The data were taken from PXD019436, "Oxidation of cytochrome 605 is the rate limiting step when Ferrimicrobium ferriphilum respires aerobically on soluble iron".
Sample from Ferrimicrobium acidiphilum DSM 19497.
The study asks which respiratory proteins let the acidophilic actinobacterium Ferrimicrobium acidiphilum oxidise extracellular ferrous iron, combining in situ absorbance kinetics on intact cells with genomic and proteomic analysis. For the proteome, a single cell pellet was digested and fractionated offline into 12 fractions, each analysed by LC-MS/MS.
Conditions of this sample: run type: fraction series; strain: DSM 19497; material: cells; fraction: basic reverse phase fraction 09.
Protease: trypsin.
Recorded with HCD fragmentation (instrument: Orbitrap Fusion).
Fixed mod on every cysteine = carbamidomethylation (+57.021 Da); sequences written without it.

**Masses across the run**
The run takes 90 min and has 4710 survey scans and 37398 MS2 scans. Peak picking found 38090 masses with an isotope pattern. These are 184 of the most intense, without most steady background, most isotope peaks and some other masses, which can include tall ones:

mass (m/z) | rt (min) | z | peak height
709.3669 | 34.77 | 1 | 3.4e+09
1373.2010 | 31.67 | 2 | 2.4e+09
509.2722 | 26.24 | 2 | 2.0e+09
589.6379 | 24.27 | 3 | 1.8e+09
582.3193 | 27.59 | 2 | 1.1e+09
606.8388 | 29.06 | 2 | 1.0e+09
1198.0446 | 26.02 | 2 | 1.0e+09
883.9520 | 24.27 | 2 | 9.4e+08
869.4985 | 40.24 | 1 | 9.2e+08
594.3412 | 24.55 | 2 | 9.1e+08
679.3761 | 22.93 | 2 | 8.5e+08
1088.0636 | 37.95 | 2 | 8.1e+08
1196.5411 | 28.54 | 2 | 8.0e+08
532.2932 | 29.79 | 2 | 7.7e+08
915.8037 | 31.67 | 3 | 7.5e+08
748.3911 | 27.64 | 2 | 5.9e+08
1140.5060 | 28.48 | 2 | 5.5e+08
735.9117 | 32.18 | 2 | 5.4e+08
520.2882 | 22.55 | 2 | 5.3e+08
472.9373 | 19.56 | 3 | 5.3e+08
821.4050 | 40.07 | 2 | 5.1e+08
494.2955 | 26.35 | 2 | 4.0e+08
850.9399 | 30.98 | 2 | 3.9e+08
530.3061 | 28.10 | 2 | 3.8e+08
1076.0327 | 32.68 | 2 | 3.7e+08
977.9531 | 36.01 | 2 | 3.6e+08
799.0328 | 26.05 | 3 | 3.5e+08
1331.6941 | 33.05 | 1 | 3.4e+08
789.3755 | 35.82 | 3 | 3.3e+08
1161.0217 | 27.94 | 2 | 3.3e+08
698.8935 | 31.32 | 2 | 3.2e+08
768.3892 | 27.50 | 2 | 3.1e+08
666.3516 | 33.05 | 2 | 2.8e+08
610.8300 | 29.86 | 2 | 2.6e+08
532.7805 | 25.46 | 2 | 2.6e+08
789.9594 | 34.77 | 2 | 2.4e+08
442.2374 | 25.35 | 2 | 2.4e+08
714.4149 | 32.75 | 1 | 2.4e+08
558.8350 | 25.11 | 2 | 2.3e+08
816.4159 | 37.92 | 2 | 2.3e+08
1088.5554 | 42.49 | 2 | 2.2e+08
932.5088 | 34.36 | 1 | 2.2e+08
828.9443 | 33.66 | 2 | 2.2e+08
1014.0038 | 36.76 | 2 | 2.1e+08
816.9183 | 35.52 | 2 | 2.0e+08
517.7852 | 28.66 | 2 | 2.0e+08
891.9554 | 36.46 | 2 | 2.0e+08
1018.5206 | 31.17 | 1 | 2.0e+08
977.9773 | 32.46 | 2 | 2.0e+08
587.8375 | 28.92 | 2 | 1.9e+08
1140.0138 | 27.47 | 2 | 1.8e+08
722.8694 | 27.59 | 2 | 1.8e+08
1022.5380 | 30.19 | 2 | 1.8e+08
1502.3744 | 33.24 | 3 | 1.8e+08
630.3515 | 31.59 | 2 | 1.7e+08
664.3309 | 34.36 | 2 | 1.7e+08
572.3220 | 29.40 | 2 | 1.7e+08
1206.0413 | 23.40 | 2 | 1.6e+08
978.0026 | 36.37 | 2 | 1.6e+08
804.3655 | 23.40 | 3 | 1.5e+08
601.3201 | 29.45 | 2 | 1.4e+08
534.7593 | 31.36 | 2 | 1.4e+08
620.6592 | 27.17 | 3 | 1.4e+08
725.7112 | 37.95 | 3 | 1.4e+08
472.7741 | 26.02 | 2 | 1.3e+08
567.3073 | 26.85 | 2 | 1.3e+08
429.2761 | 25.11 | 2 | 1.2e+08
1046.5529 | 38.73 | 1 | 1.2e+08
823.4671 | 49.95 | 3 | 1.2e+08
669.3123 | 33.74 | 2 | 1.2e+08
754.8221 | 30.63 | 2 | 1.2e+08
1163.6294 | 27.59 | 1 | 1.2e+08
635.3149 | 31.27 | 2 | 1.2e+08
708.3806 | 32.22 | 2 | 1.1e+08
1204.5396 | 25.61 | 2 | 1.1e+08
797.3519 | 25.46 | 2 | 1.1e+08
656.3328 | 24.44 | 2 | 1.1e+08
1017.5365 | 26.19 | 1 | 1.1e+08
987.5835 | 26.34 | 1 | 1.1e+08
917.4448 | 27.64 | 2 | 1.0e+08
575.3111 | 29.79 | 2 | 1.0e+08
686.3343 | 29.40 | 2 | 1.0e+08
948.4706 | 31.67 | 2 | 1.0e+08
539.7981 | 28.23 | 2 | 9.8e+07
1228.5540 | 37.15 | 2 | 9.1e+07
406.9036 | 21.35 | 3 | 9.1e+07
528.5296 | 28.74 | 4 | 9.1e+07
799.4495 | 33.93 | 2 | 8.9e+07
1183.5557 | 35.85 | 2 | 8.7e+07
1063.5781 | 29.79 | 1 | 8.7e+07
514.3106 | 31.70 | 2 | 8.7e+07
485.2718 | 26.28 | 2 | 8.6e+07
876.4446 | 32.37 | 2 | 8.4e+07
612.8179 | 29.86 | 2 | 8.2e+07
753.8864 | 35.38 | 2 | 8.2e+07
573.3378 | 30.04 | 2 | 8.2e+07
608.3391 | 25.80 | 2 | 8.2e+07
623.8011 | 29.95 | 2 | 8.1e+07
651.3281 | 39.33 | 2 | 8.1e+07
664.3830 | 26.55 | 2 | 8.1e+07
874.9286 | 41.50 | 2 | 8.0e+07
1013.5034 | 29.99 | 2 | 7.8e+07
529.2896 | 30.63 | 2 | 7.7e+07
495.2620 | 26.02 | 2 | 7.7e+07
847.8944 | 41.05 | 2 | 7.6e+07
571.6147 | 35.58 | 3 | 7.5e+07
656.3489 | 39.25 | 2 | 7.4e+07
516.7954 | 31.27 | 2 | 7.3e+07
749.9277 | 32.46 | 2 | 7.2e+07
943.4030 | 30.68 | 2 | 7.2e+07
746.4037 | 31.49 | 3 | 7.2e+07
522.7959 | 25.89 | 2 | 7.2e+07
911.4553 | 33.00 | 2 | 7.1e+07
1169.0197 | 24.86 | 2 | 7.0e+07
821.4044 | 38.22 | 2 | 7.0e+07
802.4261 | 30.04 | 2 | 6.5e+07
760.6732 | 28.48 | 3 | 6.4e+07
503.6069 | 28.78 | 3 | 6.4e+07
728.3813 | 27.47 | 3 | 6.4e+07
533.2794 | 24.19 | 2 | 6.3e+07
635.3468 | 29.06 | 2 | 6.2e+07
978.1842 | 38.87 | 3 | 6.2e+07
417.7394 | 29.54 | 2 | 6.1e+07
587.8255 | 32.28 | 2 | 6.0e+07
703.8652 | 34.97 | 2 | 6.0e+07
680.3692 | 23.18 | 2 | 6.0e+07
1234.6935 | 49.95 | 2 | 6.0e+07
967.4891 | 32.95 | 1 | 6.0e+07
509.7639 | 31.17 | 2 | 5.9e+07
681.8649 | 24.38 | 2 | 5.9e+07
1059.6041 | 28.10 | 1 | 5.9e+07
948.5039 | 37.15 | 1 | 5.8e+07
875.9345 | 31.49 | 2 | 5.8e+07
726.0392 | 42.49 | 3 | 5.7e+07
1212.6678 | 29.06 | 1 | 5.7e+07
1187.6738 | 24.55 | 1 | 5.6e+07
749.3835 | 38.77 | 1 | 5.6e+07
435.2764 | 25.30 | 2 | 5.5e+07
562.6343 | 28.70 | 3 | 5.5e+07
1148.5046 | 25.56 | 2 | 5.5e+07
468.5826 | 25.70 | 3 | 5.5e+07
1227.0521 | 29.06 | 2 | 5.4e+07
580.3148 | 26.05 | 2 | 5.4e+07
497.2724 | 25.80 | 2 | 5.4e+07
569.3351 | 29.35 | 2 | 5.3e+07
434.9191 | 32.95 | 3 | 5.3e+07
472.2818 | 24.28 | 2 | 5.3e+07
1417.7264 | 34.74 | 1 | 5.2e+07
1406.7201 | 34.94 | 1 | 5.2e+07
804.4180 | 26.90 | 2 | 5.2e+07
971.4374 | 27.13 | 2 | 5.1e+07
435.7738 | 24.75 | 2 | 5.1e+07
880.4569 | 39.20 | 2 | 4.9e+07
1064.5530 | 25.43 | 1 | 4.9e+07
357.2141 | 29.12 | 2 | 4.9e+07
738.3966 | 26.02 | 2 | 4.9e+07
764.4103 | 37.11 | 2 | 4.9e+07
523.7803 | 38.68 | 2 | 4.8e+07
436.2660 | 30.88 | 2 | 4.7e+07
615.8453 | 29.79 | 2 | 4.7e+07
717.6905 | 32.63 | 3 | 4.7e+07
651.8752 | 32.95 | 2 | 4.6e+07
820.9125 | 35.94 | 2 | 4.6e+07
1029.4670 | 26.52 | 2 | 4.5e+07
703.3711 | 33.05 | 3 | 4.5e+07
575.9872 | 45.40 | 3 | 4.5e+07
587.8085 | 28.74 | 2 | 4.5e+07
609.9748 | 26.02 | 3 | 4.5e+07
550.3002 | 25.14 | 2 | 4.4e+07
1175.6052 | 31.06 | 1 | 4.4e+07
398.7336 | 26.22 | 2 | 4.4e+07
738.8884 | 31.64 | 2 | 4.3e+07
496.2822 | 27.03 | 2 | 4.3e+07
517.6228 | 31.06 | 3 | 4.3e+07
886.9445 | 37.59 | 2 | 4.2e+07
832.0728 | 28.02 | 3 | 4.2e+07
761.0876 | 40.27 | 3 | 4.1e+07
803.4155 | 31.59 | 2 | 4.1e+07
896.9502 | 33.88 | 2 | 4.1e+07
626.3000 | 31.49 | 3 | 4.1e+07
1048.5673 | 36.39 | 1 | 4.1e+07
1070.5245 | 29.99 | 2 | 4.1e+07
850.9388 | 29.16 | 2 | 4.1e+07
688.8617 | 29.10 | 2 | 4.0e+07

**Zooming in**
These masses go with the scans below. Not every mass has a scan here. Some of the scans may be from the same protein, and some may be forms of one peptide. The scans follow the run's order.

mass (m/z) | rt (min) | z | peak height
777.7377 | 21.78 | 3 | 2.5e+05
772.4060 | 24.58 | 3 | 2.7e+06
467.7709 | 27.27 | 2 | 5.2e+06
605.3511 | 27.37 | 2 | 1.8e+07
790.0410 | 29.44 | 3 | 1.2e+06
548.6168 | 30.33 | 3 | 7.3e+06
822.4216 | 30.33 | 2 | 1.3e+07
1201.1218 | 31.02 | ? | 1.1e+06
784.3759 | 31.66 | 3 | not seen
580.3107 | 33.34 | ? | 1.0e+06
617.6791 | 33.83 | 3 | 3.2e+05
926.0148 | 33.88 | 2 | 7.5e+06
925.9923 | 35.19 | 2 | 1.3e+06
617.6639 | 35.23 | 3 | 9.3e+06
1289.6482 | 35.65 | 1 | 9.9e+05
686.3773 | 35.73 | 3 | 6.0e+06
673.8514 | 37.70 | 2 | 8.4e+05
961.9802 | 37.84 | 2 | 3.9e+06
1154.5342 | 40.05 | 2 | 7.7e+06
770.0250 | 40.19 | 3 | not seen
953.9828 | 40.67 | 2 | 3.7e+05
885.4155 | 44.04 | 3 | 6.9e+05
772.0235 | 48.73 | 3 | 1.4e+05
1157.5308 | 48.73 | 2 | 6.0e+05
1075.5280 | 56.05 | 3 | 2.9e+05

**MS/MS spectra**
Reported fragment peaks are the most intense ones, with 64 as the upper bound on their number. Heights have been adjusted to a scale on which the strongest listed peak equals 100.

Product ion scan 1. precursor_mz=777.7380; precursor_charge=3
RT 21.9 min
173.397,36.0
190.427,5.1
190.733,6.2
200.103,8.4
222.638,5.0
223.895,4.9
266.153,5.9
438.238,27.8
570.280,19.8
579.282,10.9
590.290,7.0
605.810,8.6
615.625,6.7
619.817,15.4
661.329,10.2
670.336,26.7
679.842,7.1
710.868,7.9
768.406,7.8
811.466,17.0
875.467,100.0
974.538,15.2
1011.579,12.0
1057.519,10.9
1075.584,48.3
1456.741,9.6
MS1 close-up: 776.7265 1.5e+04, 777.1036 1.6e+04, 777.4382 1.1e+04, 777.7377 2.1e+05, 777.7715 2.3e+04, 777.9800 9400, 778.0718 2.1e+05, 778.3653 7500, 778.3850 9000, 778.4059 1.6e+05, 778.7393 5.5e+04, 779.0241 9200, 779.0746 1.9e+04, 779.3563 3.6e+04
Putative peptide: AQGGKPSAASGSGTVTVPM[Oxidation]QGTVVK (prob. 90%)
Protein: biotin carboxylase (accA1, A0A0D8FYI1)
Matched peaks: 200.10 b(2) | 438.24 y(8)++ | 570.28 b(14)-H2O++ | 579.28 b(14)++ | 619.82 b(15)-H2O++ | 670.34 b(16)-H2O++ | 768.41 b(9) | 811.47 y(8)-CH4SO | 875.47 y(8) | 974.54 y(9) | 1011.58 y(10)-CH4SO | 1075.58 y(10) | 1456.74 b(17)

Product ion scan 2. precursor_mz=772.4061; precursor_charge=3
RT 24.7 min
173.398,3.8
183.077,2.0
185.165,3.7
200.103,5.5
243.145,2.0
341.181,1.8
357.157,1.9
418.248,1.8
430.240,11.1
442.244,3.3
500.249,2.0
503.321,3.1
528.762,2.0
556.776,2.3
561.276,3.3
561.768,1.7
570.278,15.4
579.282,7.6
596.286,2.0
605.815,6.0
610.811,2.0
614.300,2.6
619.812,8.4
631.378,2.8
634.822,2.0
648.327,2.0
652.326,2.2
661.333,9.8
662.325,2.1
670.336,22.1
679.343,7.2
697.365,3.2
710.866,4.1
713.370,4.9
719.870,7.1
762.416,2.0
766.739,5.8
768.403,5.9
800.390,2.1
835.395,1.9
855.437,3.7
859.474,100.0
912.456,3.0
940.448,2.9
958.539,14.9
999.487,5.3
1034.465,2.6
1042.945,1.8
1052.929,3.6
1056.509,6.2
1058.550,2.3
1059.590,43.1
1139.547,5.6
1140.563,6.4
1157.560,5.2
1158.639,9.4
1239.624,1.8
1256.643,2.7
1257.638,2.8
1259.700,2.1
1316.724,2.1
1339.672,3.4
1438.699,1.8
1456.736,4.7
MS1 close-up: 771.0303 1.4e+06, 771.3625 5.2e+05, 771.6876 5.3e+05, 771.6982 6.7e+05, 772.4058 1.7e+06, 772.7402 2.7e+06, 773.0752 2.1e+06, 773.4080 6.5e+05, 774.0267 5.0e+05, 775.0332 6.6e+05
Against scan 1, the neutral mass is about 16.00 Da lighter. The peaks in common include scan 1's b(2), b(9), b(14)++ and b(17). Shifted by that mass, divided by the ion's charge: that scan's y(8) to 859.47, y(8)++ to 430.24, y(9) to 958.54, y(10) to 1059.59.
Putative peptide: AQGGKPSAASGSGTVTVPMQGTVVK (prob. 99%)
Protein: biotin carboxylase (accA1, A0A0D8FYI1)
Matched peaks: 183.08 b(2)-NH3 | 200.10 b(2) | 243.15 int(GGK) | 357.16 int(PMQ) | 430.24 y(8)++ | 442.24 b(5) | 500.25 b(12)++ | 503.32 y(5) | 528.76 b(13)++ | 570.28 b(14)-H2O++ | 579.28 b(14)++ | 614.30 int(PMQGTV) | 619.81 b(15)-H2O++ | 631.38 y(6) | 670.34 b(16)-H2O++ | 679.34 b(16)++ | 697.37 b(8) | 719.87 b(17)-H2O++ | 762.42 y(7) | 766.74 precursor-NH3+++ | 768.40 b(9) | 855.44 b(10) | 859.47 y(8) | 912.46 b(11) | 958.54 y(9) | 999.49 b(12) | 1056.51 b(13) | 1058.55 y(23)++ | 1059.59 y(10) | 1139.55 b(14)-H2O | 1157.56 b(14) | 1256.64 b(15) | 1257.64 b(15) isotope | 1259.70 y(12) | 1316.72 y(13) | 1339.67 b(16)-H2O | 1456.74 b(17)

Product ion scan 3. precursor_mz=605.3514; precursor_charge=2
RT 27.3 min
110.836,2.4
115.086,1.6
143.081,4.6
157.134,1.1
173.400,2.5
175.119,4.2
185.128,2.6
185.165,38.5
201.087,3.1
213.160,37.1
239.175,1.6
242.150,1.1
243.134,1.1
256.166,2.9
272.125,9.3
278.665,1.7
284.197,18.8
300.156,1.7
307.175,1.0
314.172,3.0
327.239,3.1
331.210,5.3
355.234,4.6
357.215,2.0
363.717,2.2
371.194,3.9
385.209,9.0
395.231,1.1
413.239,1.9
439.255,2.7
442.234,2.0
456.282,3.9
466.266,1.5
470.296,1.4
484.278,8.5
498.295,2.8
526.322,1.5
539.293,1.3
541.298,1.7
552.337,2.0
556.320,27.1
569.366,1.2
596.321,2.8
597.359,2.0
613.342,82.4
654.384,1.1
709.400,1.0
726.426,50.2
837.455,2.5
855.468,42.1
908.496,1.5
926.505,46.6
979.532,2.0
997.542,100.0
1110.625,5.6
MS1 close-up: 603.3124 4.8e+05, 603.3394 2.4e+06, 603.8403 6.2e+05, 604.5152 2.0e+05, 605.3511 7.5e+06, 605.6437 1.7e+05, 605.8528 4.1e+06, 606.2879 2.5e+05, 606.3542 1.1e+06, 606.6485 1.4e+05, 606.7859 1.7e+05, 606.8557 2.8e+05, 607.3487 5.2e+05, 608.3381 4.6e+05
Putative peptide: VLAAELGPQGVR (prob. 99%)
Protein: 3-oxoacyl-[acyl-carrier-protein] reductase FabG (fabG4, A0A0D8FQT8)
Matched peaks: 115.09 int(AA-CO) | 143.08 int(AA) | 157.13 int(LA-CO) | 175.12 y(1) | 185.13 int(LA) | 185.17 a(2) | 201.09 int(AE) | 213.16 b(2) | 243.13 int(EL) | 256.17 int(LAA) | 272.13 int(AAE) | 284.20 b(3) | 300.16 int(ELG) | 307.18 y(6)++ | 314.17 int(AEL) | 327.24 a(4) | 331.21 y(3) | 355.23 b(4) | 363.72 y(7)++ | 371.19 int(AELG) | 385.21 int(LAAE) | 456.28 a(5) | 466.27 b(5)-H2O | 484.28 b(5) | 539.29 y(5)-NH3 | 556.32 y(5) | 569.37 a(6) | 596.32 y(6)-NH3 | 597.36 b(6) | 613.34 y(6) | 654.38 b(7) | 709.40 y(7)-NH3 | 726.43 y(7) | 837.46 y(8)-H2O | 855.47 y(8) | 908.50 y(9)-H2O | 926.51 y(9) | 979.53 y(10)-H2O | 997.54 y(10) | 1110.63 y(11)

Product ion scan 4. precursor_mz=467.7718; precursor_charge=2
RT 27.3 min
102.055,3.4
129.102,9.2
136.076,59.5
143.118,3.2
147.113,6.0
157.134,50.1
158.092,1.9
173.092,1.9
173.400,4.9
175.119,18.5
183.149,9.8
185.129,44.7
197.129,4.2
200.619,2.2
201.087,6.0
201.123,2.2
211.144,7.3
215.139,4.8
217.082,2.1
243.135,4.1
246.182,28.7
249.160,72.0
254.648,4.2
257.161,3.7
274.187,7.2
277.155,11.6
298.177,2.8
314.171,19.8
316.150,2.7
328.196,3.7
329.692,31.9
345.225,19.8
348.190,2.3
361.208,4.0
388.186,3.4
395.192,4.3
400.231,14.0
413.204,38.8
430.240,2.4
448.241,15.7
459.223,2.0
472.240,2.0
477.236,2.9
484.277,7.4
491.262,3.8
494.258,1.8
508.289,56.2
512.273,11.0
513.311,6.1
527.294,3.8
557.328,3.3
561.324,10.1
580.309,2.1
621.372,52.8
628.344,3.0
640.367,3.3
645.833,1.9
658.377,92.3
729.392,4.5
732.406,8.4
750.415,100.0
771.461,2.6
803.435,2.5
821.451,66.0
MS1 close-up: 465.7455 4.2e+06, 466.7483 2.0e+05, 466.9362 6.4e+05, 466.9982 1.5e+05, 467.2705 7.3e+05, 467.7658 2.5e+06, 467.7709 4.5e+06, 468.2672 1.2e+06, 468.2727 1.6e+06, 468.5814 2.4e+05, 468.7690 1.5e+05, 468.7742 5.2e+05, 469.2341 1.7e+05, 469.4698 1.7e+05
Putative peptide: LAELYAVR (prob. 99%)
Protein: Putative acyl-CoA dehydrogenase AidB (aidB, A0A0D8FRF4)
Matched peaks: 102.06 immonium E | 136.08 immonium Y | 157.13 a(2) | 158.09 y(1)-NH3 | 173.09 int(AE-CO) | 175.12 y(1) | 185.13 b(2) | 201.09 int(AE) | 215.14 int(EL-CO) | 243.14 int(EL) | 249.16 int(LY-CO) | 254.65 y(4)++ | 257.16 y(2)-NH3 | 274.19 y(2) | 277.16 int(LY) | 314.17 b(3) | 328.20 y(3)-NH3 | 345.23 y(3) | 348.19 int(LYA) | 477.24 int(AELY) | 491.26 y(4)-NH3 | 508.29 y(4) | 621.37 y(5) | 732.41 y(6)-H2O | 750.42 y(6) | 803.44 y(7)-H2O | 821.45 y(7)

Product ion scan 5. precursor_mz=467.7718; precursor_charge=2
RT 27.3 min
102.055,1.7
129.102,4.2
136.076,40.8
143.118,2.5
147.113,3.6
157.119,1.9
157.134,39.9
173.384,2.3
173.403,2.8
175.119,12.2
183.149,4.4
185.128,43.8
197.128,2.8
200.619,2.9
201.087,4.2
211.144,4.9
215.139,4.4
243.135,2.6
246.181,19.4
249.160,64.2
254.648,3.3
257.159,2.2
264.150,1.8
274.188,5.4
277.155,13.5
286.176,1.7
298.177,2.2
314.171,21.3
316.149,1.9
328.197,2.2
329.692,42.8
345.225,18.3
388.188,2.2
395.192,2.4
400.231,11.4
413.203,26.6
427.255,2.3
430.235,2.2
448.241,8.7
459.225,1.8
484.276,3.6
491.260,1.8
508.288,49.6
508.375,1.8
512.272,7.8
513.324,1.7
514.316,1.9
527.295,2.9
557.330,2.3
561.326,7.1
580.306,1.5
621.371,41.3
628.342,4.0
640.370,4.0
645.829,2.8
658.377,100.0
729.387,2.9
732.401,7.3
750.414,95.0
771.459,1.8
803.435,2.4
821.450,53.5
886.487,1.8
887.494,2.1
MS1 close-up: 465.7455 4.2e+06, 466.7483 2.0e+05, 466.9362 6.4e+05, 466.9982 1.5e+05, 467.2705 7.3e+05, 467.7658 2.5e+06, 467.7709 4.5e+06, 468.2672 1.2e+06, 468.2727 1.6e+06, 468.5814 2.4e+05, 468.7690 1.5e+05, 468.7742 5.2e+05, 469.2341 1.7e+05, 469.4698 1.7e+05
The same precursor as scan 4 and at about the same time. Recurring here: scan 4's y(1), y(2), y(3), y(4), y(4)++, y(5), y(6) and y(7).
Putative peptide: LAELYAVR (prob. 99%)
Protein: Putative acyl-CoA dehydrogenase AidB (aidB, A0A0D8FRF4)
Matched peaks: 102.06 immonium E | 136.08 immonium Y | 157.13 a(2) | 175.12 y(1) | 185.13 b(2) | 201.09 int(AE) | 215.14 int(EL-CO) | 243.14 int(EL) | 249.16 int(LY-CO) | 254.65 y(4)++ | 257.16 y(2)-NH3 | 274.19 y(2) | 277.16 int(LY) | 286.18 a(3) | 314.17 b(3) | 328.20 y(3)-NH3 | 345.23 y(3) | 427.26 b(4) | 491.26 y(4)-NH3 | 508.29 y(4) | 621.37 y(5) | 732.40 y(6)-H2O | 750.41 y(6) | 803.44 y(7)-H2O | 821.45 y(7)

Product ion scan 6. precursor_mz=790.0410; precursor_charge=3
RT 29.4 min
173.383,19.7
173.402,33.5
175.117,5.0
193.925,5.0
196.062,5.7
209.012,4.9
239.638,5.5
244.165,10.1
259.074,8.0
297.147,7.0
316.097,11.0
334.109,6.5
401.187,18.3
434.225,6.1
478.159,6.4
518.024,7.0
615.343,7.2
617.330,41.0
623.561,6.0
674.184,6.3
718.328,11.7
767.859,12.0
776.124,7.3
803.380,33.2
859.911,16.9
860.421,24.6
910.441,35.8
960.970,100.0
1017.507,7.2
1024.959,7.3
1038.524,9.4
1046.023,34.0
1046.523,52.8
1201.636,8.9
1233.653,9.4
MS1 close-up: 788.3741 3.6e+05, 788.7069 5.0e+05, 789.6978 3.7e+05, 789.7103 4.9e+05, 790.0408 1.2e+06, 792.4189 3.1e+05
Putative peptide: EM[Oxidation]GITTIAVYSDADRDAMHVR selected as M+1 (prob. 90%)
Protein: biotin carboxylase (accA1, A0A0D8FYI1)
Matched peaks: 175.12 y(1) | 259.07 b(2)-H2O | 316.10 b(3)-H2O | 334.11 b(3) | 434.23 y(7)-NH3++ | 718.33 y(12)++ | 767.86 y(13)++ | 803.38 y(14)++ | 859.91 y(15)++ | 910.44 y(16)++ | 960.97 y(17)++ | 1017.51 y(18)++ | 1046.02 y(19)++ | 1046.52 y(19)++ isotope

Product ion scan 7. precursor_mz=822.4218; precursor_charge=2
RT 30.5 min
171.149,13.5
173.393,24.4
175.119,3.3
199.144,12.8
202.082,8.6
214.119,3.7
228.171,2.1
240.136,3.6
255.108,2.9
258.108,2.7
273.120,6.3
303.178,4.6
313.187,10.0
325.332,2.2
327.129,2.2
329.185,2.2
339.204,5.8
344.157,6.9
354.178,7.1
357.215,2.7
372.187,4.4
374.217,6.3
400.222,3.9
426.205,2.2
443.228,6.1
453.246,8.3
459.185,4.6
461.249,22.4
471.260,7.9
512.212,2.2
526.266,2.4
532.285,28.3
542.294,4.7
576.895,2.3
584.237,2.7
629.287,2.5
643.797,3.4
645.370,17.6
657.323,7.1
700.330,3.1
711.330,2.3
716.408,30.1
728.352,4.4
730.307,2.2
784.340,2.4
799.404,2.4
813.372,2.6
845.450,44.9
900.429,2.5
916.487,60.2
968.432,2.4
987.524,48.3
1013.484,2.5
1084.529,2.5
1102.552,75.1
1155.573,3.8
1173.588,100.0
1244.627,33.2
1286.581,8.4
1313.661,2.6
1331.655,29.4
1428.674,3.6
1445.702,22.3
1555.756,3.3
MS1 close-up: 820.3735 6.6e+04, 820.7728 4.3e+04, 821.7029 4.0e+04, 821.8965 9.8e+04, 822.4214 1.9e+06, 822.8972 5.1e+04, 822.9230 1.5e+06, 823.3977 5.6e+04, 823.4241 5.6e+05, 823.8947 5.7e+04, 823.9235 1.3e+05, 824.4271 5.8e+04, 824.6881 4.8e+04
Putative peptide: VVNSAADAAEALASAQR (prob. 99%)
Protein: biotin carboxylase (accA1, A0A0D8FYI1)
Matched peaks: 171.15 a(2) | 175.12 y(1) | 199.14 b(2) | 202.08 int(NS) | 214.12 int(VN) | 255.11 int(NSA-H2O) | 258.11 int(AAD) | 273.12 int(NSA) | 303.18 y(2) | 313.19 b(3) | 344.16 int(NSAA) | 372.19 int(VNSA) | 374.22 y(3) | 400.22 b(4) | 453.25 b(5)-H2O | 461.25 y(4) | 471.26 b(5) | 532.29 y(5) | 542.29 b(6) | 645.37 y(6) | 657.32 b(7) | 711.33 b(8)-NH3 | 716.41 y(7) | 799.40 b(9) | 845.45 y(8) | 916.49 y(9) | 987.52 y(10) | 1102.55 y(11) | 1155.57 y(12)-H2O | 1173.59 y(12) | 1244.63 y(13) | 1331.66 y(14) | 1428.67 y(15)-NH3 | 1445.70 y(15)

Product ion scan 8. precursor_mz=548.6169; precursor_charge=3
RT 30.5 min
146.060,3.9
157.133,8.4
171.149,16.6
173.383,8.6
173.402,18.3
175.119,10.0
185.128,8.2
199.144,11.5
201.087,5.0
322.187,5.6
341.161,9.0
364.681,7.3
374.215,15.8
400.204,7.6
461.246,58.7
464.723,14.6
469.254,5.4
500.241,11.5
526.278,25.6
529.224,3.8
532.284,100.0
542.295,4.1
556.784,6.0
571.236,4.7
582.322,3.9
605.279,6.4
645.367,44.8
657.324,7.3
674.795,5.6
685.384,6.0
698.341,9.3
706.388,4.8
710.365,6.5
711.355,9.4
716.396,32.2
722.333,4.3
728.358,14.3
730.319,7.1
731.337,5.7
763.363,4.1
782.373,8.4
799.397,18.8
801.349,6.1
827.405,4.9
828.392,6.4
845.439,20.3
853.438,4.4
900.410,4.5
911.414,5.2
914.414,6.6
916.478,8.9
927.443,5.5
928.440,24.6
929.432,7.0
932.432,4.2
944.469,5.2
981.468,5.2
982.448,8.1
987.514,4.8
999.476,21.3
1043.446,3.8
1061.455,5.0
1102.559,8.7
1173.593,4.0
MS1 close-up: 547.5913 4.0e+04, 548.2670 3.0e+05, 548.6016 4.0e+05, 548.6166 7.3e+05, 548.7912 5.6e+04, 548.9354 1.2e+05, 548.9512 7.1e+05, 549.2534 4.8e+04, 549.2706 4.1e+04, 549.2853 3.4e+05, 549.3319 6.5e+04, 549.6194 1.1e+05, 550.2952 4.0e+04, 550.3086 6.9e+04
Same neutral mass as scan 7, at another charge and at about the same time. Recurring here: scan 7's y(5), y(6), y(7), y(8), y(9), y(10), y(11) and y(12).
Putative peptide: VVNSAADAAEALASAQR (prob. 99%)
Protein: biotin carboxylase (accA1, A0A0D8FYI1)
Matched peaks: 157.13 int(AL-CO) | 171.15 a(2) | 175.12 y(1) | 185.13 int(AL) | 199.14 b(2) | 201.09 int(AE) | 374.22 y(3) | 461.25 y(4) | 532.28 y(5) | 542.30 b(6) | 645.37 y(6) | 657.32 b(7) | 716.40 y(7) | 728.36 b(8) | 782.37 b(9)-NH3 | 799.40 b(9) | 845.44 y(8) | 911.41 b(10)-NH3 | 916.48 y(9) | 928.44 b(10) | 981.47 b(11)-H2O | 982.45 b(11)-NH3 | 987.51 y(10) | 999.48 b(11) | 1102.56 y(11) | 1173.59 y(12)

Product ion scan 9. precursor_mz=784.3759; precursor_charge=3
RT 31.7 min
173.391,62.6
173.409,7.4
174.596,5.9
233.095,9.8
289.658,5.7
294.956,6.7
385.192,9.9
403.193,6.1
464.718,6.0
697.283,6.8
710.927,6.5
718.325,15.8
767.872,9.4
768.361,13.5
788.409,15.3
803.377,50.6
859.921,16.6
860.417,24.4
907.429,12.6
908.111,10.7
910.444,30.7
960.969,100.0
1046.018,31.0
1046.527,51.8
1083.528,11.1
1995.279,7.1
Putative peptide: EMGITTIAVYSDADRDAMHVR (prob. 90%)
Protein: biotin carboxylase (accA1, A0A0D8FYI1)
Matched peaks: 233.10 a(2) | 718.33 y(12)++ | 803.38 y(14)++ | 859.92 y(15)++ | 860.42 y(15)++ isotope | 910.44 y(16)++ | 960.97 y(17)++ | 1046.02 y(19)++ | 1046.53 y(19)++ isotope

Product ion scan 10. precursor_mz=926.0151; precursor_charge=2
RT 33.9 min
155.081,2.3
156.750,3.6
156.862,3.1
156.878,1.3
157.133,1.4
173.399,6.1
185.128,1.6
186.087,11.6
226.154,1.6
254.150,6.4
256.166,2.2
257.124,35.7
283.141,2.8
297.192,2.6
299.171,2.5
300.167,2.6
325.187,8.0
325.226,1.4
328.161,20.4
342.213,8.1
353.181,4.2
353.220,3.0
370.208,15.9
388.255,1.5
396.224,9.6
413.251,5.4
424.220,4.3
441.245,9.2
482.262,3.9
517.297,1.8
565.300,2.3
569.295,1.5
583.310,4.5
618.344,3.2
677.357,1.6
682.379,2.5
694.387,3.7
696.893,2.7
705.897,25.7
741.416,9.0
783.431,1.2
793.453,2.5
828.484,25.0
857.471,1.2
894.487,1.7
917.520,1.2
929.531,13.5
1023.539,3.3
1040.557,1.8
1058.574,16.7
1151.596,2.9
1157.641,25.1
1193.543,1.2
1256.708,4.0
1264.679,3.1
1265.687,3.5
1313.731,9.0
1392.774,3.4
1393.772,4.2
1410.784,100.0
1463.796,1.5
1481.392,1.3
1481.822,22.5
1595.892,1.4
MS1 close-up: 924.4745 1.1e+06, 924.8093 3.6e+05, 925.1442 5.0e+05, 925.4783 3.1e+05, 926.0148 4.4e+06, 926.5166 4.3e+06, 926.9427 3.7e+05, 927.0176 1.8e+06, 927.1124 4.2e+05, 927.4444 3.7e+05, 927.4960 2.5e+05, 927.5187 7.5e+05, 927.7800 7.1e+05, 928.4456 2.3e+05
Putative peptide: ANAIAPGVVETPLTEQIK (prob. 99%)
Protein: 3-oxoacyl-[acyl-carrier-protein] reductase FabG (fabG4, A0A0D8FQT8)
Matched peaks: 155.08 int(PG) | 157.13 int(AI-CO) | 185.13 int(AI) | 186.09 b(2) | 254.15 int(PGV) | 256.17 int(AIA) | 257.12 b(3) | 299.17 int(NAI) | 325.19 int(APGV) | 342.21 a(4) | 353.18 b(4)-NH3 | 353.22 int(AIAP) | 370.21 b(4) | 388.26 y(3) | 413.25 a(5) | 424.22 b(5)-NH3 | 441.25 b(5) | 482.26 int(PGVVE) | 517.30 y(4) | 569.30 int(PLTEQ) | 583.31 int(PGVVET) | 618.34 y(5) | 677.36 b(8)-NH3 | 682.38 int(PLTEQI) | 694.39 b(8) | 696.89 y(13)-H2O++ | 705.90 y(13)++ | 741.42 y(14)++ | 793.45 b(9) | 828.48 y(7) | 929.53 y(8) | 1023.54 b(11) | 1040.56 y(9)-H2O | 1058.57 y(9) | 1157.64 y(10) | 1256.71 y(11) | 1313.73 y(12) | 1392.77 y(13)-H2O | 1393.77 y(13)-H2O isotope | 1410.78 y(13) | 1481.82 y(14)

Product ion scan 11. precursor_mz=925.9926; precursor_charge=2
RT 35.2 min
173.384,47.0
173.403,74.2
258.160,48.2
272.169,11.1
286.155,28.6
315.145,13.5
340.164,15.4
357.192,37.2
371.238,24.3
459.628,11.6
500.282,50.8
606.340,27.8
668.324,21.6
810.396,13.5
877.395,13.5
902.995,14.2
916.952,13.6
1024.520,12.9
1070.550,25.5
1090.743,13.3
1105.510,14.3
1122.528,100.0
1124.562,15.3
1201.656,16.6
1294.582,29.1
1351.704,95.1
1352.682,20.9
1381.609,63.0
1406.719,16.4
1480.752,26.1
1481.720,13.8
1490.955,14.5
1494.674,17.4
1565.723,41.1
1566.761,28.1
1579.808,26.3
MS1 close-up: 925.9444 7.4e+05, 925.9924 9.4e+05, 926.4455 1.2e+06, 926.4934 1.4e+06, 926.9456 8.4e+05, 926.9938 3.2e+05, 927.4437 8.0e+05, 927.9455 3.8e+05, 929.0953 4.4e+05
Putative peptide: WQLPDRVEVIDEVPR (prob. 90%)
Protein: Long-chain-fatty-acid--CoA ligase (FEAC_00250, A0A0D8FY06)
Matched peaks: 272.17 y(2) | 315.15 b(2) | 371.24 y(3) | 500.28 y(4) | 606.34 y(10)++ | 1024.52 b(8) | 1351.70 b(11) | 1406.72 y(12)-NH3 | 1480.75 b(12) | 1579.81 b(13)

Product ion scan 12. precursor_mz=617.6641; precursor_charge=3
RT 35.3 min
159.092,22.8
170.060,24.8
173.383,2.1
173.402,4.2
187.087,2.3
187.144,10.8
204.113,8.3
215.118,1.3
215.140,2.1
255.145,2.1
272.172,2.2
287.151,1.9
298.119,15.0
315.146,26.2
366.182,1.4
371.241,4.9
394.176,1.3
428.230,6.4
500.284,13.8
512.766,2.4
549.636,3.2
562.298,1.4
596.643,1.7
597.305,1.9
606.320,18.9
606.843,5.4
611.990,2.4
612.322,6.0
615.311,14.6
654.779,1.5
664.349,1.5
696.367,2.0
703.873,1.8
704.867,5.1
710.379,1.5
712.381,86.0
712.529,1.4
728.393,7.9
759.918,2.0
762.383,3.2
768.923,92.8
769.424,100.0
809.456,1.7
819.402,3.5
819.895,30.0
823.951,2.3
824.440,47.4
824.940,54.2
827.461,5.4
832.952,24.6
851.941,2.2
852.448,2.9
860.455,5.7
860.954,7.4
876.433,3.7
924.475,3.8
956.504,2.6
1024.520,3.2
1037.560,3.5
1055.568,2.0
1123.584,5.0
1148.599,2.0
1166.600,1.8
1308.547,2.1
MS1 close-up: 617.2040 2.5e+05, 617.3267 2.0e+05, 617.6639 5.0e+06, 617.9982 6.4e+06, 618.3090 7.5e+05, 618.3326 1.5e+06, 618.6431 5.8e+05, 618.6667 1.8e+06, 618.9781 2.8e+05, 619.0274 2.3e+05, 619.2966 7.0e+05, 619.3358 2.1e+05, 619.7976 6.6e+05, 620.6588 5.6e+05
Same neutral mass as scan 11, at another charge and at about the same time. Shared peaks include scan 11's b(2), b(8), y(2), y(3) and y(4).
Putative peptide: WQLPDRVEVIDEVPR (prob. 99%)
Protein: Long-chain-fatty-acid--CoA ligase (FEAC_00250, A0A0D8FY06)
Matched peaks: 159.09 immonium W | 255.15 y(2)-NH3 | 272.17 y(2) | 287.15 a(2) | 298.12 b(2)-NH3 | 315.15 b(2) | 371.24 y(3) | 428.23 b(3) | 500.28 y(4) | 512.77 b(8)++ | 562.30 b(9)++ | 597.31 y(5)-H2O | 611.99 precursor-NH3+++ | 615.31 y(5) | 696.37 int(PDRVEV) | 703.87 y(12)-NH3++ | 710.38 y(6)-H2O | 712.38 y(12)++ | 728.39 y(6) | 759.92 y(13)-H2O++ | 768.92 y(13)++ | 769.42 y(13)++ isotope | 809.46 y(7)-H2O | 823.95 y(14)-H2O++ | 824.44 y(14)-NH3++ | 824.94 y(14)-NH3++ isotope | 827.46 y(7) | 832.95 y(14)++ | 956.50 y(8) | 1024.52 b(8) | 1037.56 y(9)-H2O | 1055.57 y(9) | 1123.58 b(9)

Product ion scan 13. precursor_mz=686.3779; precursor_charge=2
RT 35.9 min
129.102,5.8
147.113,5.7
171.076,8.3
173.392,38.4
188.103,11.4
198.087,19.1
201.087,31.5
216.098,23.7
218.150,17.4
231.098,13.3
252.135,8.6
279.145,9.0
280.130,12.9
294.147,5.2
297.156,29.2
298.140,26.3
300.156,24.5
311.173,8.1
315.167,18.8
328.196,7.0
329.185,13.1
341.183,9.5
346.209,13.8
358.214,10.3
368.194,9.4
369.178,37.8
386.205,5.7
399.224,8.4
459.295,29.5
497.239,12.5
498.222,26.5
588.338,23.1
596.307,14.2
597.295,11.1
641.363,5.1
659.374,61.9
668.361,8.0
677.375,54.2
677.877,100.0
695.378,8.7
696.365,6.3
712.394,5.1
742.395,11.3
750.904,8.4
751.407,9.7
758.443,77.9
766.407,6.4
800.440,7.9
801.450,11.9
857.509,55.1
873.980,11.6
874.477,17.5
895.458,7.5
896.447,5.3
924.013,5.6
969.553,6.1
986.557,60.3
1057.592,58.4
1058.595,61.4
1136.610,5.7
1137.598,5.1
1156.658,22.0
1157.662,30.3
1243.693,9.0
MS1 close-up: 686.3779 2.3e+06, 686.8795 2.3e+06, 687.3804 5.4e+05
Putative peptide: QSVAEVVAELQAK (prob. 99%)
Protein: Histidine--tRNA ligase (hisS, A0A0D8FTV4)
Matched peaks: 129.10 y(1)-H2O | 147.11 y(1) | 188.10 a(2) | 198.09 b(2)-H2O | 201.09 int(AE) | 216.10 b(2) | 218.15 y(2) | 297.16 b(3)-H2O | 298.14 b(3)-NH3 | 300.16 int(VAE) | 315.17 b(3) | 328.20 y(3)-H2O | 329.19 y(3)-NH3 | 346.21 y(3) | 368.19 b(4)-H2O | 369.18 b(4)-NH3 | 386.21 b(4) | 399.22 int(VAEV) | 459.30 y(4) | 497.24 b(5)-H2O | 498.22 b(5)-NH3 | 588.34 y(5) | 596.31 b(6)-H2O | 597.30 b(6)-NH3 | 641.36 y(6)-H2O | 659.37 y(6) | 677.38 precursor-H2O++ | 695.38 b(7)-H2O | 758.44 y(7) | 766.41 b(8)-H2O | 857.51 y(8) | 895.46 b(9)-H2O | 896.45 b(9)-NH3 | 986.56 y(9) | 1057.59 y(10) | 1058.60 y(10) isotope | 1156.66 y(11) | 1157.66 y(11) isotope | 1243.69 y(12)

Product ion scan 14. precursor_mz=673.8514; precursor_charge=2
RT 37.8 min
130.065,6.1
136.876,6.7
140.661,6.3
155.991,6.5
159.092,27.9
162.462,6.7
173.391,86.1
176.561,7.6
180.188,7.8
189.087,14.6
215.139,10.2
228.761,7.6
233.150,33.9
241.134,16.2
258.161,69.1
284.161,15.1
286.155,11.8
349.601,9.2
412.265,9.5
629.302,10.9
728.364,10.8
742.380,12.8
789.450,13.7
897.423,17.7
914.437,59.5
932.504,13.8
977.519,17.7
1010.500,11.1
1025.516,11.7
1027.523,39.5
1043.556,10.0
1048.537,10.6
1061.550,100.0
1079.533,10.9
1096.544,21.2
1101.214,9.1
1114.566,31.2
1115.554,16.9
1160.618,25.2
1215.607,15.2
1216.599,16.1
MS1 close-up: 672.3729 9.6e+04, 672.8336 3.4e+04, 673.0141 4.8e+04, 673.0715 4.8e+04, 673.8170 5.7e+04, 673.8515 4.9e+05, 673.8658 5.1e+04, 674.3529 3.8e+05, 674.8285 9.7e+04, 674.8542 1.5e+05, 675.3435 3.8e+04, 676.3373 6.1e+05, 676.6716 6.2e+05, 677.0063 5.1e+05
Putative peptide: WVEDRLDLSTL (prob. 99%)
Protein: biotin carboxylase (accA1, A0A0D8FYI1)
Matched peaks: 159.09 immonium W | 189.09 int(ST) | 215.14 y(2)-H2O | 233.15 y(2) | 258.16 a(2) | 286.16 b(2) | 914.44 b(7) | 932.50 y(8) | 1010.50 b(8)-NH3 | 1027.52 b(8) | 1061.55 y(9) | 1096.54 b(9)-H2O | 1160.62 y(10) | 1215.61 b(10)

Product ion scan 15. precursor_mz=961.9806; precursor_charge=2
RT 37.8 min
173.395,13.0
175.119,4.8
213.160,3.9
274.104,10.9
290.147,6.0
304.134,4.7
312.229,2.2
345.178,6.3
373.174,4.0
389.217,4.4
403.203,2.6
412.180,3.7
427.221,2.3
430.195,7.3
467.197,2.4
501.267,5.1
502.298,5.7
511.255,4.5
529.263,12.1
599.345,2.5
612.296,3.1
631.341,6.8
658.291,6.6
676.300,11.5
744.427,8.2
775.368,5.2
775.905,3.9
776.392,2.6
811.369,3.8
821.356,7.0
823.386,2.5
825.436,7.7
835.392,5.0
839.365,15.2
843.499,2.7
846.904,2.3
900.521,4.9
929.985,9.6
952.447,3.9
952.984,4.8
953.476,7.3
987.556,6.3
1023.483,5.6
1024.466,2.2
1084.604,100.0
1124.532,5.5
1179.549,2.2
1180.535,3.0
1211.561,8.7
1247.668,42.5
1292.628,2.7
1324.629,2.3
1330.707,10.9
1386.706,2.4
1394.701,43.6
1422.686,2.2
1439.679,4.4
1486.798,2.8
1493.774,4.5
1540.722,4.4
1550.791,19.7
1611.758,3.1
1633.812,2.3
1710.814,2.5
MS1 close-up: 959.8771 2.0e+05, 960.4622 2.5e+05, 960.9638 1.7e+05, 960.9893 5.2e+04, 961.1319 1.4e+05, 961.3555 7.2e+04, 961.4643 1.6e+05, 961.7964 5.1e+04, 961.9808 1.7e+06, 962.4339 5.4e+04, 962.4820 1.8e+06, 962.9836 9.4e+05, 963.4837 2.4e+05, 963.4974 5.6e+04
Putative peptide: TGDVGVM[Oxidation]YPSGVIELVDR (prob. 99%)
Protein: Long-chain-fatty-acid--CoA ligase (FEAC_00250, A0A0D8FY06)
Matched peaks: 175.12 y(1) | 213.16 int(VI) | 274.10 b(3) | 290.15 y(2) | 304.13 int(GVM[Oxidation]) | 345.18 a(4) | 373.17 b(4) | 389.22 y(3) | 403.20 int(VGVM[Oxidation]) | 412.18 b(5)-H2O | 430.20 b(5) | 467.20 int(GVM[Oxidation]Y) | 501.27 a(6) | 502.30 y(4) | 511.26 b(6)-H2O | 529.26 b(6) | 631.34 y(5) | 658.29 b(7)-H2O | 676.30 b(7) | 744.43 y(6) | 775.37 b(8)-CH4SO | 775.91 y(14)++ | 811.37 a(8) | 821.36 b(8)-H2O | 825.44 y(15)++ | 839.37 b(8) | 843.50 y(7) | 900.52 y(8) | 929.99 precursor-CH4SO++ | 952.98 precursor-H2O++ | 953.48 precursor-NH3++ | 987.56 y(9) | 1084.60 y(10) | 1179.55 b(12) | 1247.67 y(11) | 1292.63 b(13) | 1330.71 y(12)-CH4SO | 1394.70 y(12) | 1486.80 y(14)-CH4SO | 1493.77 y(13) | 1550.79 y(14) | 1633.81 b(16)

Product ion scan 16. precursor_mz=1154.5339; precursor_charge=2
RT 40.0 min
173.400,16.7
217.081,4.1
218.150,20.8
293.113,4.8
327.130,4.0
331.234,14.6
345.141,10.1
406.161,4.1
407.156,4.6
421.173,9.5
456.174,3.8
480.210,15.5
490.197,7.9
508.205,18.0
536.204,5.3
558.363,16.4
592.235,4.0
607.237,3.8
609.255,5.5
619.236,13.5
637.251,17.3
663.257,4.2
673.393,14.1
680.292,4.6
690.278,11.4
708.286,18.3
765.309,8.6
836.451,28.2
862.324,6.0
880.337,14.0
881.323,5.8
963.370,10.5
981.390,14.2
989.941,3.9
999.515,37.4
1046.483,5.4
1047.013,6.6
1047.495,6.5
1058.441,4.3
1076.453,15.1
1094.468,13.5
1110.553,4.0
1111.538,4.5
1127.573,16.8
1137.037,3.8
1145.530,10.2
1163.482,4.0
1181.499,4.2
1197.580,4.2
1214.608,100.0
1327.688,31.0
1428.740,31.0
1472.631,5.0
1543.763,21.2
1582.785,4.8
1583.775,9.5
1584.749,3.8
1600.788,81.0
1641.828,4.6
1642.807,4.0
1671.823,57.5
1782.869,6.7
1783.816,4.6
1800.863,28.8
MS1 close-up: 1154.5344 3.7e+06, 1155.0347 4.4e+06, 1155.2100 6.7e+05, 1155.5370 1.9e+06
Putative peptide: TDAGYEAGDTISQYYDNLIAK (prob. 99%)
Protein: biotin carboxylase (accA1, A0A0D8FYI1)
Matched peaks: 217.08 b(2) | 218.15 y(2) | 293.11 int(YE) | 327.13 b(4)-H2O | 331.23 y(3) | 345.14 b(4) | 407.16 int(DAGY) | 421.17 int(AGYE) | 480.21 a(5) | 490.20 b(5)-H2O | 508.21 b(5) | 558.36 y(5) | 609.26 a(6) | 619.24 b(6)-H2O | 637.25 b(6) | 673.39 y(6) | 680.29 a(7) | 690.28 b(7)-H2O | 708.29 b(7) | 765.31 b(8) | 836.45 y(7) | 862.32 b(9)-H2O | 880.34 b(9) | 963.37 b(10)-H2O | 981.39 b(10) | 999.52 y(8) | 1076.45 b(11)-H2O | 1094.47 b(11) | 1110.55 y(9)-NH3 | 1127.57 y(9) | 1145.53 precursor-H2O++ | 1163.48 b(12)-H2O | 1181.50 b(12) | 1197.58 y(10)-NH3 | 1214.61 y(10) | 1327.69 y(11) | 1428.74 y(12) | 1472.63 b(14) | 1543.76 y(13) | 1582.79 y(14)-H2O | 1583.78 y(14)-NH3 | 1600.79 y(14) | 1671.82 y(15) | 1782.87 y(16)-H2O | 1800.86 y(16)

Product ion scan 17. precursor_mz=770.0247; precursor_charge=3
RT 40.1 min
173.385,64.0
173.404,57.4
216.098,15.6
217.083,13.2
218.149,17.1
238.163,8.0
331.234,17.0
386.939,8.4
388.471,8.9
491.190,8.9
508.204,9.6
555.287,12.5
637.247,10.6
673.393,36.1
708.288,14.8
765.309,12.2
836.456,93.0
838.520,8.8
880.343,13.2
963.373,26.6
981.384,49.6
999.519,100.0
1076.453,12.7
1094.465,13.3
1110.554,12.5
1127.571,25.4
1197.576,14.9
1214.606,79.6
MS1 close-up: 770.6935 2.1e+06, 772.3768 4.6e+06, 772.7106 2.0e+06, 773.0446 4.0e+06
The same neutral mass as scan 16, in a different charge state and at about the same time. Shared peaks include that scan's b(11), y(2), y(3), y(6), y(7), y(8), y(9) and y(10).
Putative peptide: TDAGYEAGDTISQYYDNLIAK (prob. 99%)
Protein: biotin carboxylase (accA1, A0A0D8FYI1)
Matched peaks: 216.10 int(SQ) | 217.08 b(2) | 218.15 y(2) | 331.23 y(3) | 508.20 b(5) | 555.29 y(9)-H2O++ | 637.25 b(6) | 673.39 y(6) | 708.29 b(7) | 765.31 b(8) | 836.46 y(7) | 880.34 b(9) | 963.37 b(10)-H2O | 981.38 b(10) | 999.52 y(8) | 1076.45 b(11)-H2O | 1094.47 b(11) | 1110.55 y(9)-NH3 | 1127.57 y(9) | 1197.58 y(10)-NH3 | 1214.61 y(10)

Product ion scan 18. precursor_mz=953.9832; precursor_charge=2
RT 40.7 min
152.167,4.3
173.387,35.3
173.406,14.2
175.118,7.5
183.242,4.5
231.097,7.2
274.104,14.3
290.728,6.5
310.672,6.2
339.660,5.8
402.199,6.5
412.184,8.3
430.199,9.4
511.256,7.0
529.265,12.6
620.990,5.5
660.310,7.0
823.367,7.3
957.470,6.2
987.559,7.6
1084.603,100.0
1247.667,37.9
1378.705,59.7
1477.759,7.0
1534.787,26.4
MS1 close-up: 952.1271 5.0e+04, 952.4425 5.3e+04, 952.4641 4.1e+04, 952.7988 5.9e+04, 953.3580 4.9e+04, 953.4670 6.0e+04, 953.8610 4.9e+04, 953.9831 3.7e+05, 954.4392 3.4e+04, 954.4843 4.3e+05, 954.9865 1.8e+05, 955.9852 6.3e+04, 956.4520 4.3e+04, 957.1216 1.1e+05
Compared with scan 15, the neutral mass is about 15.99 Da lighter. The peaks in common include that scan's b(3), b(5), b(6), y(1), y(9), y(10) and y(11). Moved by the same mass: that scan's b(7) to 660.31, b(8) to 823.37, y(12) to 1378.71, y(13) to 1477.76, y(14) to 1534.79.
Putative peptide: TGDVGVMYPSGVIELVDR (prob. 90%)
Protein: Long-chain-fatty-acid--CoA ligase (FEAC_00250, A0A0D8FY06)
Matched peaks: 175.12 y(1) | 274.10 b(3) | 402.20 a(5) | 412.18 b(5)-H2O | 430.20 b(5) | 511.26 b(6)-H2O | 529.27 b(6) | 660.31 b(7) | 823.37 b(8) | 987.56 y(9) | 1084.60 y(10) | 1247.67 y(11) | 1378.71 y(12) | 1477.76 y(13) | 1534.79 y(14)

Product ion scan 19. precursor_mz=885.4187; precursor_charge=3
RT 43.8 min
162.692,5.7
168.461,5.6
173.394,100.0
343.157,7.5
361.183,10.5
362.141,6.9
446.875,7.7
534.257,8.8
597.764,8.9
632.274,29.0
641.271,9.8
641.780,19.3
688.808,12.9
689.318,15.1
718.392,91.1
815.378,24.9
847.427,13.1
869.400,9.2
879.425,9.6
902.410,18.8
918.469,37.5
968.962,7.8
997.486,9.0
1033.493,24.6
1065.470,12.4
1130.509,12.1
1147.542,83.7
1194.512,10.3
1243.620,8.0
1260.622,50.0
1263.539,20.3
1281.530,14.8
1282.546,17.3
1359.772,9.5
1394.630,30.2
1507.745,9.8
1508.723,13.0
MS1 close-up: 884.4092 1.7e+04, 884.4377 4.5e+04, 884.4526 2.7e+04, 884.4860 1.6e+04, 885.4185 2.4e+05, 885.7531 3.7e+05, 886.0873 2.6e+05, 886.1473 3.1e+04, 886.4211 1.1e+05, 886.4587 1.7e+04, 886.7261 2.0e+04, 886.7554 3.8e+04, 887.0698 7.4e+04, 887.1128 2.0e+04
Putative peptide: SPRDDMLSYESLINDAEPFLGER (prob. 99%)
Protein: Long-chain-fatty-acid--CoA ligase (FEAC_00250, A0A0D8FY06)
Matched peaks: 361.18 y(3) | 597.76 b(10)++ | 632.27 b(11)-H2O++ | 641.27 b(11)++ | 688.81 b(12)-H2O++ | 718.39 y(6) | 815.38 b(7) | 847.43 y(7) | 879.43 precursor-H2O+++ | 902.41 b(8) | 918.47 y(8) | 1033.49 y(9) | 1065.47 b(9) | 1130.51 y(10)-NH3 | 1147.54 y(10) | 1194.51 b(10) | 1260.62 y(11) | 1263.54 b(11)-H2O | 1281.53 b(11) | 1394.63 b(12)

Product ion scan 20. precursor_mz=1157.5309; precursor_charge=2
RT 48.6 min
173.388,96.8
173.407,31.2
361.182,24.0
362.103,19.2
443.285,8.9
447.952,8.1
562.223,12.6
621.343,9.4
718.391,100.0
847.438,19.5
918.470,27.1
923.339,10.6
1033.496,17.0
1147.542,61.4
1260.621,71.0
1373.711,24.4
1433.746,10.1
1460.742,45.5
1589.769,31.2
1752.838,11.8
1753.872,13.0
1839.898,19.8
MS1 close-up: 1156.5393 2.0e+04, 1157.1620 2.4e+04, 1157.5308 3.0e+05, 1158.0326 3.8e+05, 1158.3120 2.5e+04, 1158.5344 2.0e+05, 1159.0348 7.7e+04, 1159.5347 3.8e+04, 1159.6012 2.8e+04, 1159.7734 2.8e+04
Relative to scan 19, the neutral mass is about 340.19 Da lighter. Shared peaks include that scan's y(3), y(6), y(7), y(8), y(9), y(10) and y(11). Moved by the same mass: scan 19's b(8) to 562.22 (b(5) here).
Putative peptide: DDMLSYESLINDAEPFLGER (prob. 99%)
Protein: Long-chain-fatty-acid--CoA ligase (FEAC_00250, A0A0D8FY06)
Matched peaks: 361.18 y(3) | 362.10 b(3) | 562.22 b(5) | 621.34 y(5) | 718.39 y(6) | 847.44 y(7) | 918.47 y(8) | 923.34 b(8)-H2O | 1033.50 y(9) | 1147.54 y(10) | 1260.62 y(11) | 1373.71 y(12) | 1460.74 y(13) | 1589.77 y(14) | 1752.84 y(15) | 1839.90 y(16)

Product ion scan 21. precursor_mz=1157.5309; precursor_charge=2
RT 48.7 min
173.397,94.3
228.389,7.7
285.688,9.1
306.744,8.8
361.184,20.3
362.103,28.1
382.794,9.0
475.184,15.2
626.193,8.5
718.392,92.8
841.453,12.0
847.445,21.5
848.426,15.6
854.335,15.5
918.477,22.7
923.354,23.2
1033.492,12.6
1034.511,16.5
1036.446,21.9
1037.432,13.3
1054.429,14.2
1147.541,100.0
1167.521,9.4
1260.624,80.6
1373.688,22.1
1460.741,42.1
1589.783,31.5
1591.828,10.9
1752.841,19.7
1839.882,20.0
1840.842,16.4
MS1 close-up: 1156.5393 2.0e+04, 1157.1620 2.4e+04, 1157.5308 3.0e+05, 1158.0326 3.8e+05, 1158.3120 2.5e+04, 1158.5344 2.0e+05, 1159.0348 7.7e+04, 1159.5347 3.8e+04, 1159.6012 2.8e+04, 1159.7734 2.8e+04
The same precursor as scan 20 and at about the same time. Shared peaks include scan 20's y(9), y(10), y(11), y(12), y(13), y(14), y(15) and y(16).
Putative peptide: DDMLSYESLINDAEPFLGER (prob. 99%)
Protein: Long-chain-fatty-acid--CoA ligase (FEAC_00250, A0A0D8FY06)
Matched peaks: 361.18 y(3) | 362.10 b(3) | 475.18 b(4) | 718.39 y(6) | 847.45 y(7) | 854.34 b(7) | 918.48 y(8) | 923.35 b(8)-H2O | 1033.49 y(9) | 1036.45 b(9)-H2O | 1054.43 b(9) | 1147.54 y(10) | 1167.52 b(10) | 1260.62 y(11) | 1373.69 y(12) | 1460.74 y(13) | 1589.78 y(14) | 1752.84 y(15) | 1839.88 y(16)

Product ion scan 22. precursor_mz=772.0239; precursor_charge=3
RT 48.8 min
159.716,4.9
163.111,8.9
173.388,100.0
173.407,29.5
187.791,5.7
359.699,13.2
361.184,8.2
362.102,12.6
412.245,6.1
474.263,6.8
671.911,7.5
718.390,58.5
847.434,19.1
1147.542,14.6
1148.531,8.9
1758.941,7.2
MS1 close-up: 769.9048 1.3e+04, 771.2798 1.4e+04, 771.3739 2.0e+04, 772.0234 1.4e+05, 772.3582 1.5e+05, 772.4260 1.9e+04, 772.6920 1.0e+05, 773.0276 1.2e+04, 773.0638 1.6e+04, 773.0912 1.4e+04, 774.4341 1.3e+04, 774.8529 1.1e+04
The same neutral mass as scan 20, at another charge and at about the same time. The peaks in common include scan 20's b(3), y(3), y(6), y(7) and y(10).
Putative peptide: DDMLSYESLINDAEPFLGER (prob. 90%)
Protein: Long-chain-fatty-acid--CoA ligase (FEAC_00250, A0A0D8FY06)
Matched peaks: 359.70 y(6)++ | 361.18 y(3) | 362.10 b(3) | 474.26 y(4) | 718.39 y(6) | 847.43 y(7) | 1147.54 y(10)

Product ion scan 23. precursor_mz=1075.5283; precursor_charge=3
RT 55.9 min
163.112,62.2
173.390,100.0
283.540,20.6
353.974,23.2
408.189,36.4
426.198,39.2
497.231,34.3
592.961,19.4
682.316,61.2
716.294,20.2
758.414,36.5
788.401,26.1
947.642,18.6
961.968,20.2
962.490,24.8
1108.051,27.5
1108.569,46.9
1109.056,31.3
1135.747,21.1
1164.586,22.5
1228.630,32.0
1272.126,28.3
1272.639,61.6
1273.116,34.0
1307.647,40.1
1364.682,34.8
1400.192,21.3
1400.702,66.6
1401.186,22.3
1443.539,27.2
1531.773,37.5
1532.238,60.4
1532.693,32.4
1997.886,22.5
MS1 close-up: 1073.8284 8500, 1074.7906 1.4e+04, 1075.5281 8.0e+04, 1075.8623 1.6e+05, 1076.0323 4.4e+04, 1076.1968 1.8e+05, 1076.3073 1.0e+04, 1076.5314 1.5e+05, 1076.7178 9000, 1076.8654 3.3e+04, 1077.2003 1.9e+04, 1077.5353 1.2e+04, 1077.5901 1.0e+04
Putative peptide: no peptide assigned

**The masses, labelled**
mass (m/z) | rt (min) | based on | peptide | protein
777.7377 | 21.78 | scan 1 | AQGGKPSAASGSGTVTVPM[Oxidation]QGTVVK | accA1
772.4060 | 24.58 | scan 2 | AQGGKPSAASGSGTVTVPMQGTVVK | accA1
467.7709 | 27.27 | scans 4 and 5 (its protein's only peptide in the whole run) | LAELYAVR | aidB (rests on one peptide)
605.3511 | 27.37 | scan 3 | VLAAELGPQGVR | fabG4
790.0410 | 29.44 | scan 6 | EM[Oxidation]GITTIAVYSDADRDAMHVR selected as M+1 | accA1
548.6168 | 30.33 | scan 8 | VVNSAADAAEALASAQR | accA1
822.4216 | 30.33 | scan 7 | VVNSAADAAEALASAQR | accA1
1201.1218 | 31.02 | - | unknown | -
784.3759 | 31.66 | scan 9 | EMGITTIAVYSDADRDAMHVR | accA1
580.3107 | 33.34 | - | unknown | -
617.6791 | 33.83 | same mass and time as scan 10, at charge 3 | ANAIAPGVVETPLTEQIK | fabG4
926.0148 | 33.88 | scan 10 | ANAIAPGVVETPLTEQIK | fabG4
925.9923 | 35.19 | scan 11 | WQLPDRVEVIDEVPR | Long-chain-fatty-acid--CoA ligase (A0A0D8FY06)
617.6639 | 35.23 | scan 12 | WQLPDRVEVIDEVPR | Long-chain-fatty-acid--CoA ligase (A0A0D8FY06)
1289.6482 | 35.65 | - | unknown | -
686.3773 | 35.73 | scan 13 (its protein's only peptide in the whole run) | QSVAEVVAELQAK | hisS (rests on one peptide)
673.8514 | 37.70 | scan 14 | WVEDRLDLSTL | accA1
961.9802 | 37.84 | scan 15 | TGDVGVM[Oxidation]YPSGVIELVDR | Long-chain-fatty-acid--CoA ligase (A0A0D8FY06)
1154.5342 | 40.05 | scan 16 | TDAGYEAGDTISQYYDNLIAK | accA1
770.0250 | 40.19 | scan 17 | TDAGYEAGDTISQYYDNLIAK | accA1
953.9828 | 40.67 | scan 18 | TGDVGVMYPSGVIELVDR | Long-chain-fatty-acid--CoA ligase (A0A0D8FY06)
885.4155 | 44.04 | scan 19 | SPRDDMLSYESLINDAEPFLGER | Long-chain-fatty-acid--CoA ligase (A0A0D8FY06)
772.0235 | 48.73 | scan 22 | DDMLSYESLINDAEPFLGER | Long-chain-fatty-acid--CoA ligase (A0A0D8FY06)
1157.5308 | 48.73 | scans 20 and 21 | DDMLSYESLINDAEPFLGER | Long-chain-fatty-acid--CoA ligase (A0A0D8FY06)
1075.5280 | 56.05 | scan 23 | unknown | -

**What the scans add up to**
- Scans 1, 2, 6, 7, 8, 9, 14, 16 and 17: 5 peptides of biotin carboxylase (accA1, A0A0D8FYI1). These scans cover residues 23-43, 170-186, 368-388, 440-450 and 509-533 of its 589 residues.
- Scans 3 and 10: 2 peptides of 3-oxoacyl-[acyl-carrier-protein] reductase FabG (fabG4, A0A0D8FQT8). These scans cover residues 166-195 of its 256 residues.
- Scans 11, 12, 15, 18, 19, 20, 21 and 22: 4 peptides of Long-chain-fatty-acid--CoA ligase (FEAC_00250, A0A0D8FY06). These scans cover residues 140-162, 406-423 and 496-510 of its 527 residues.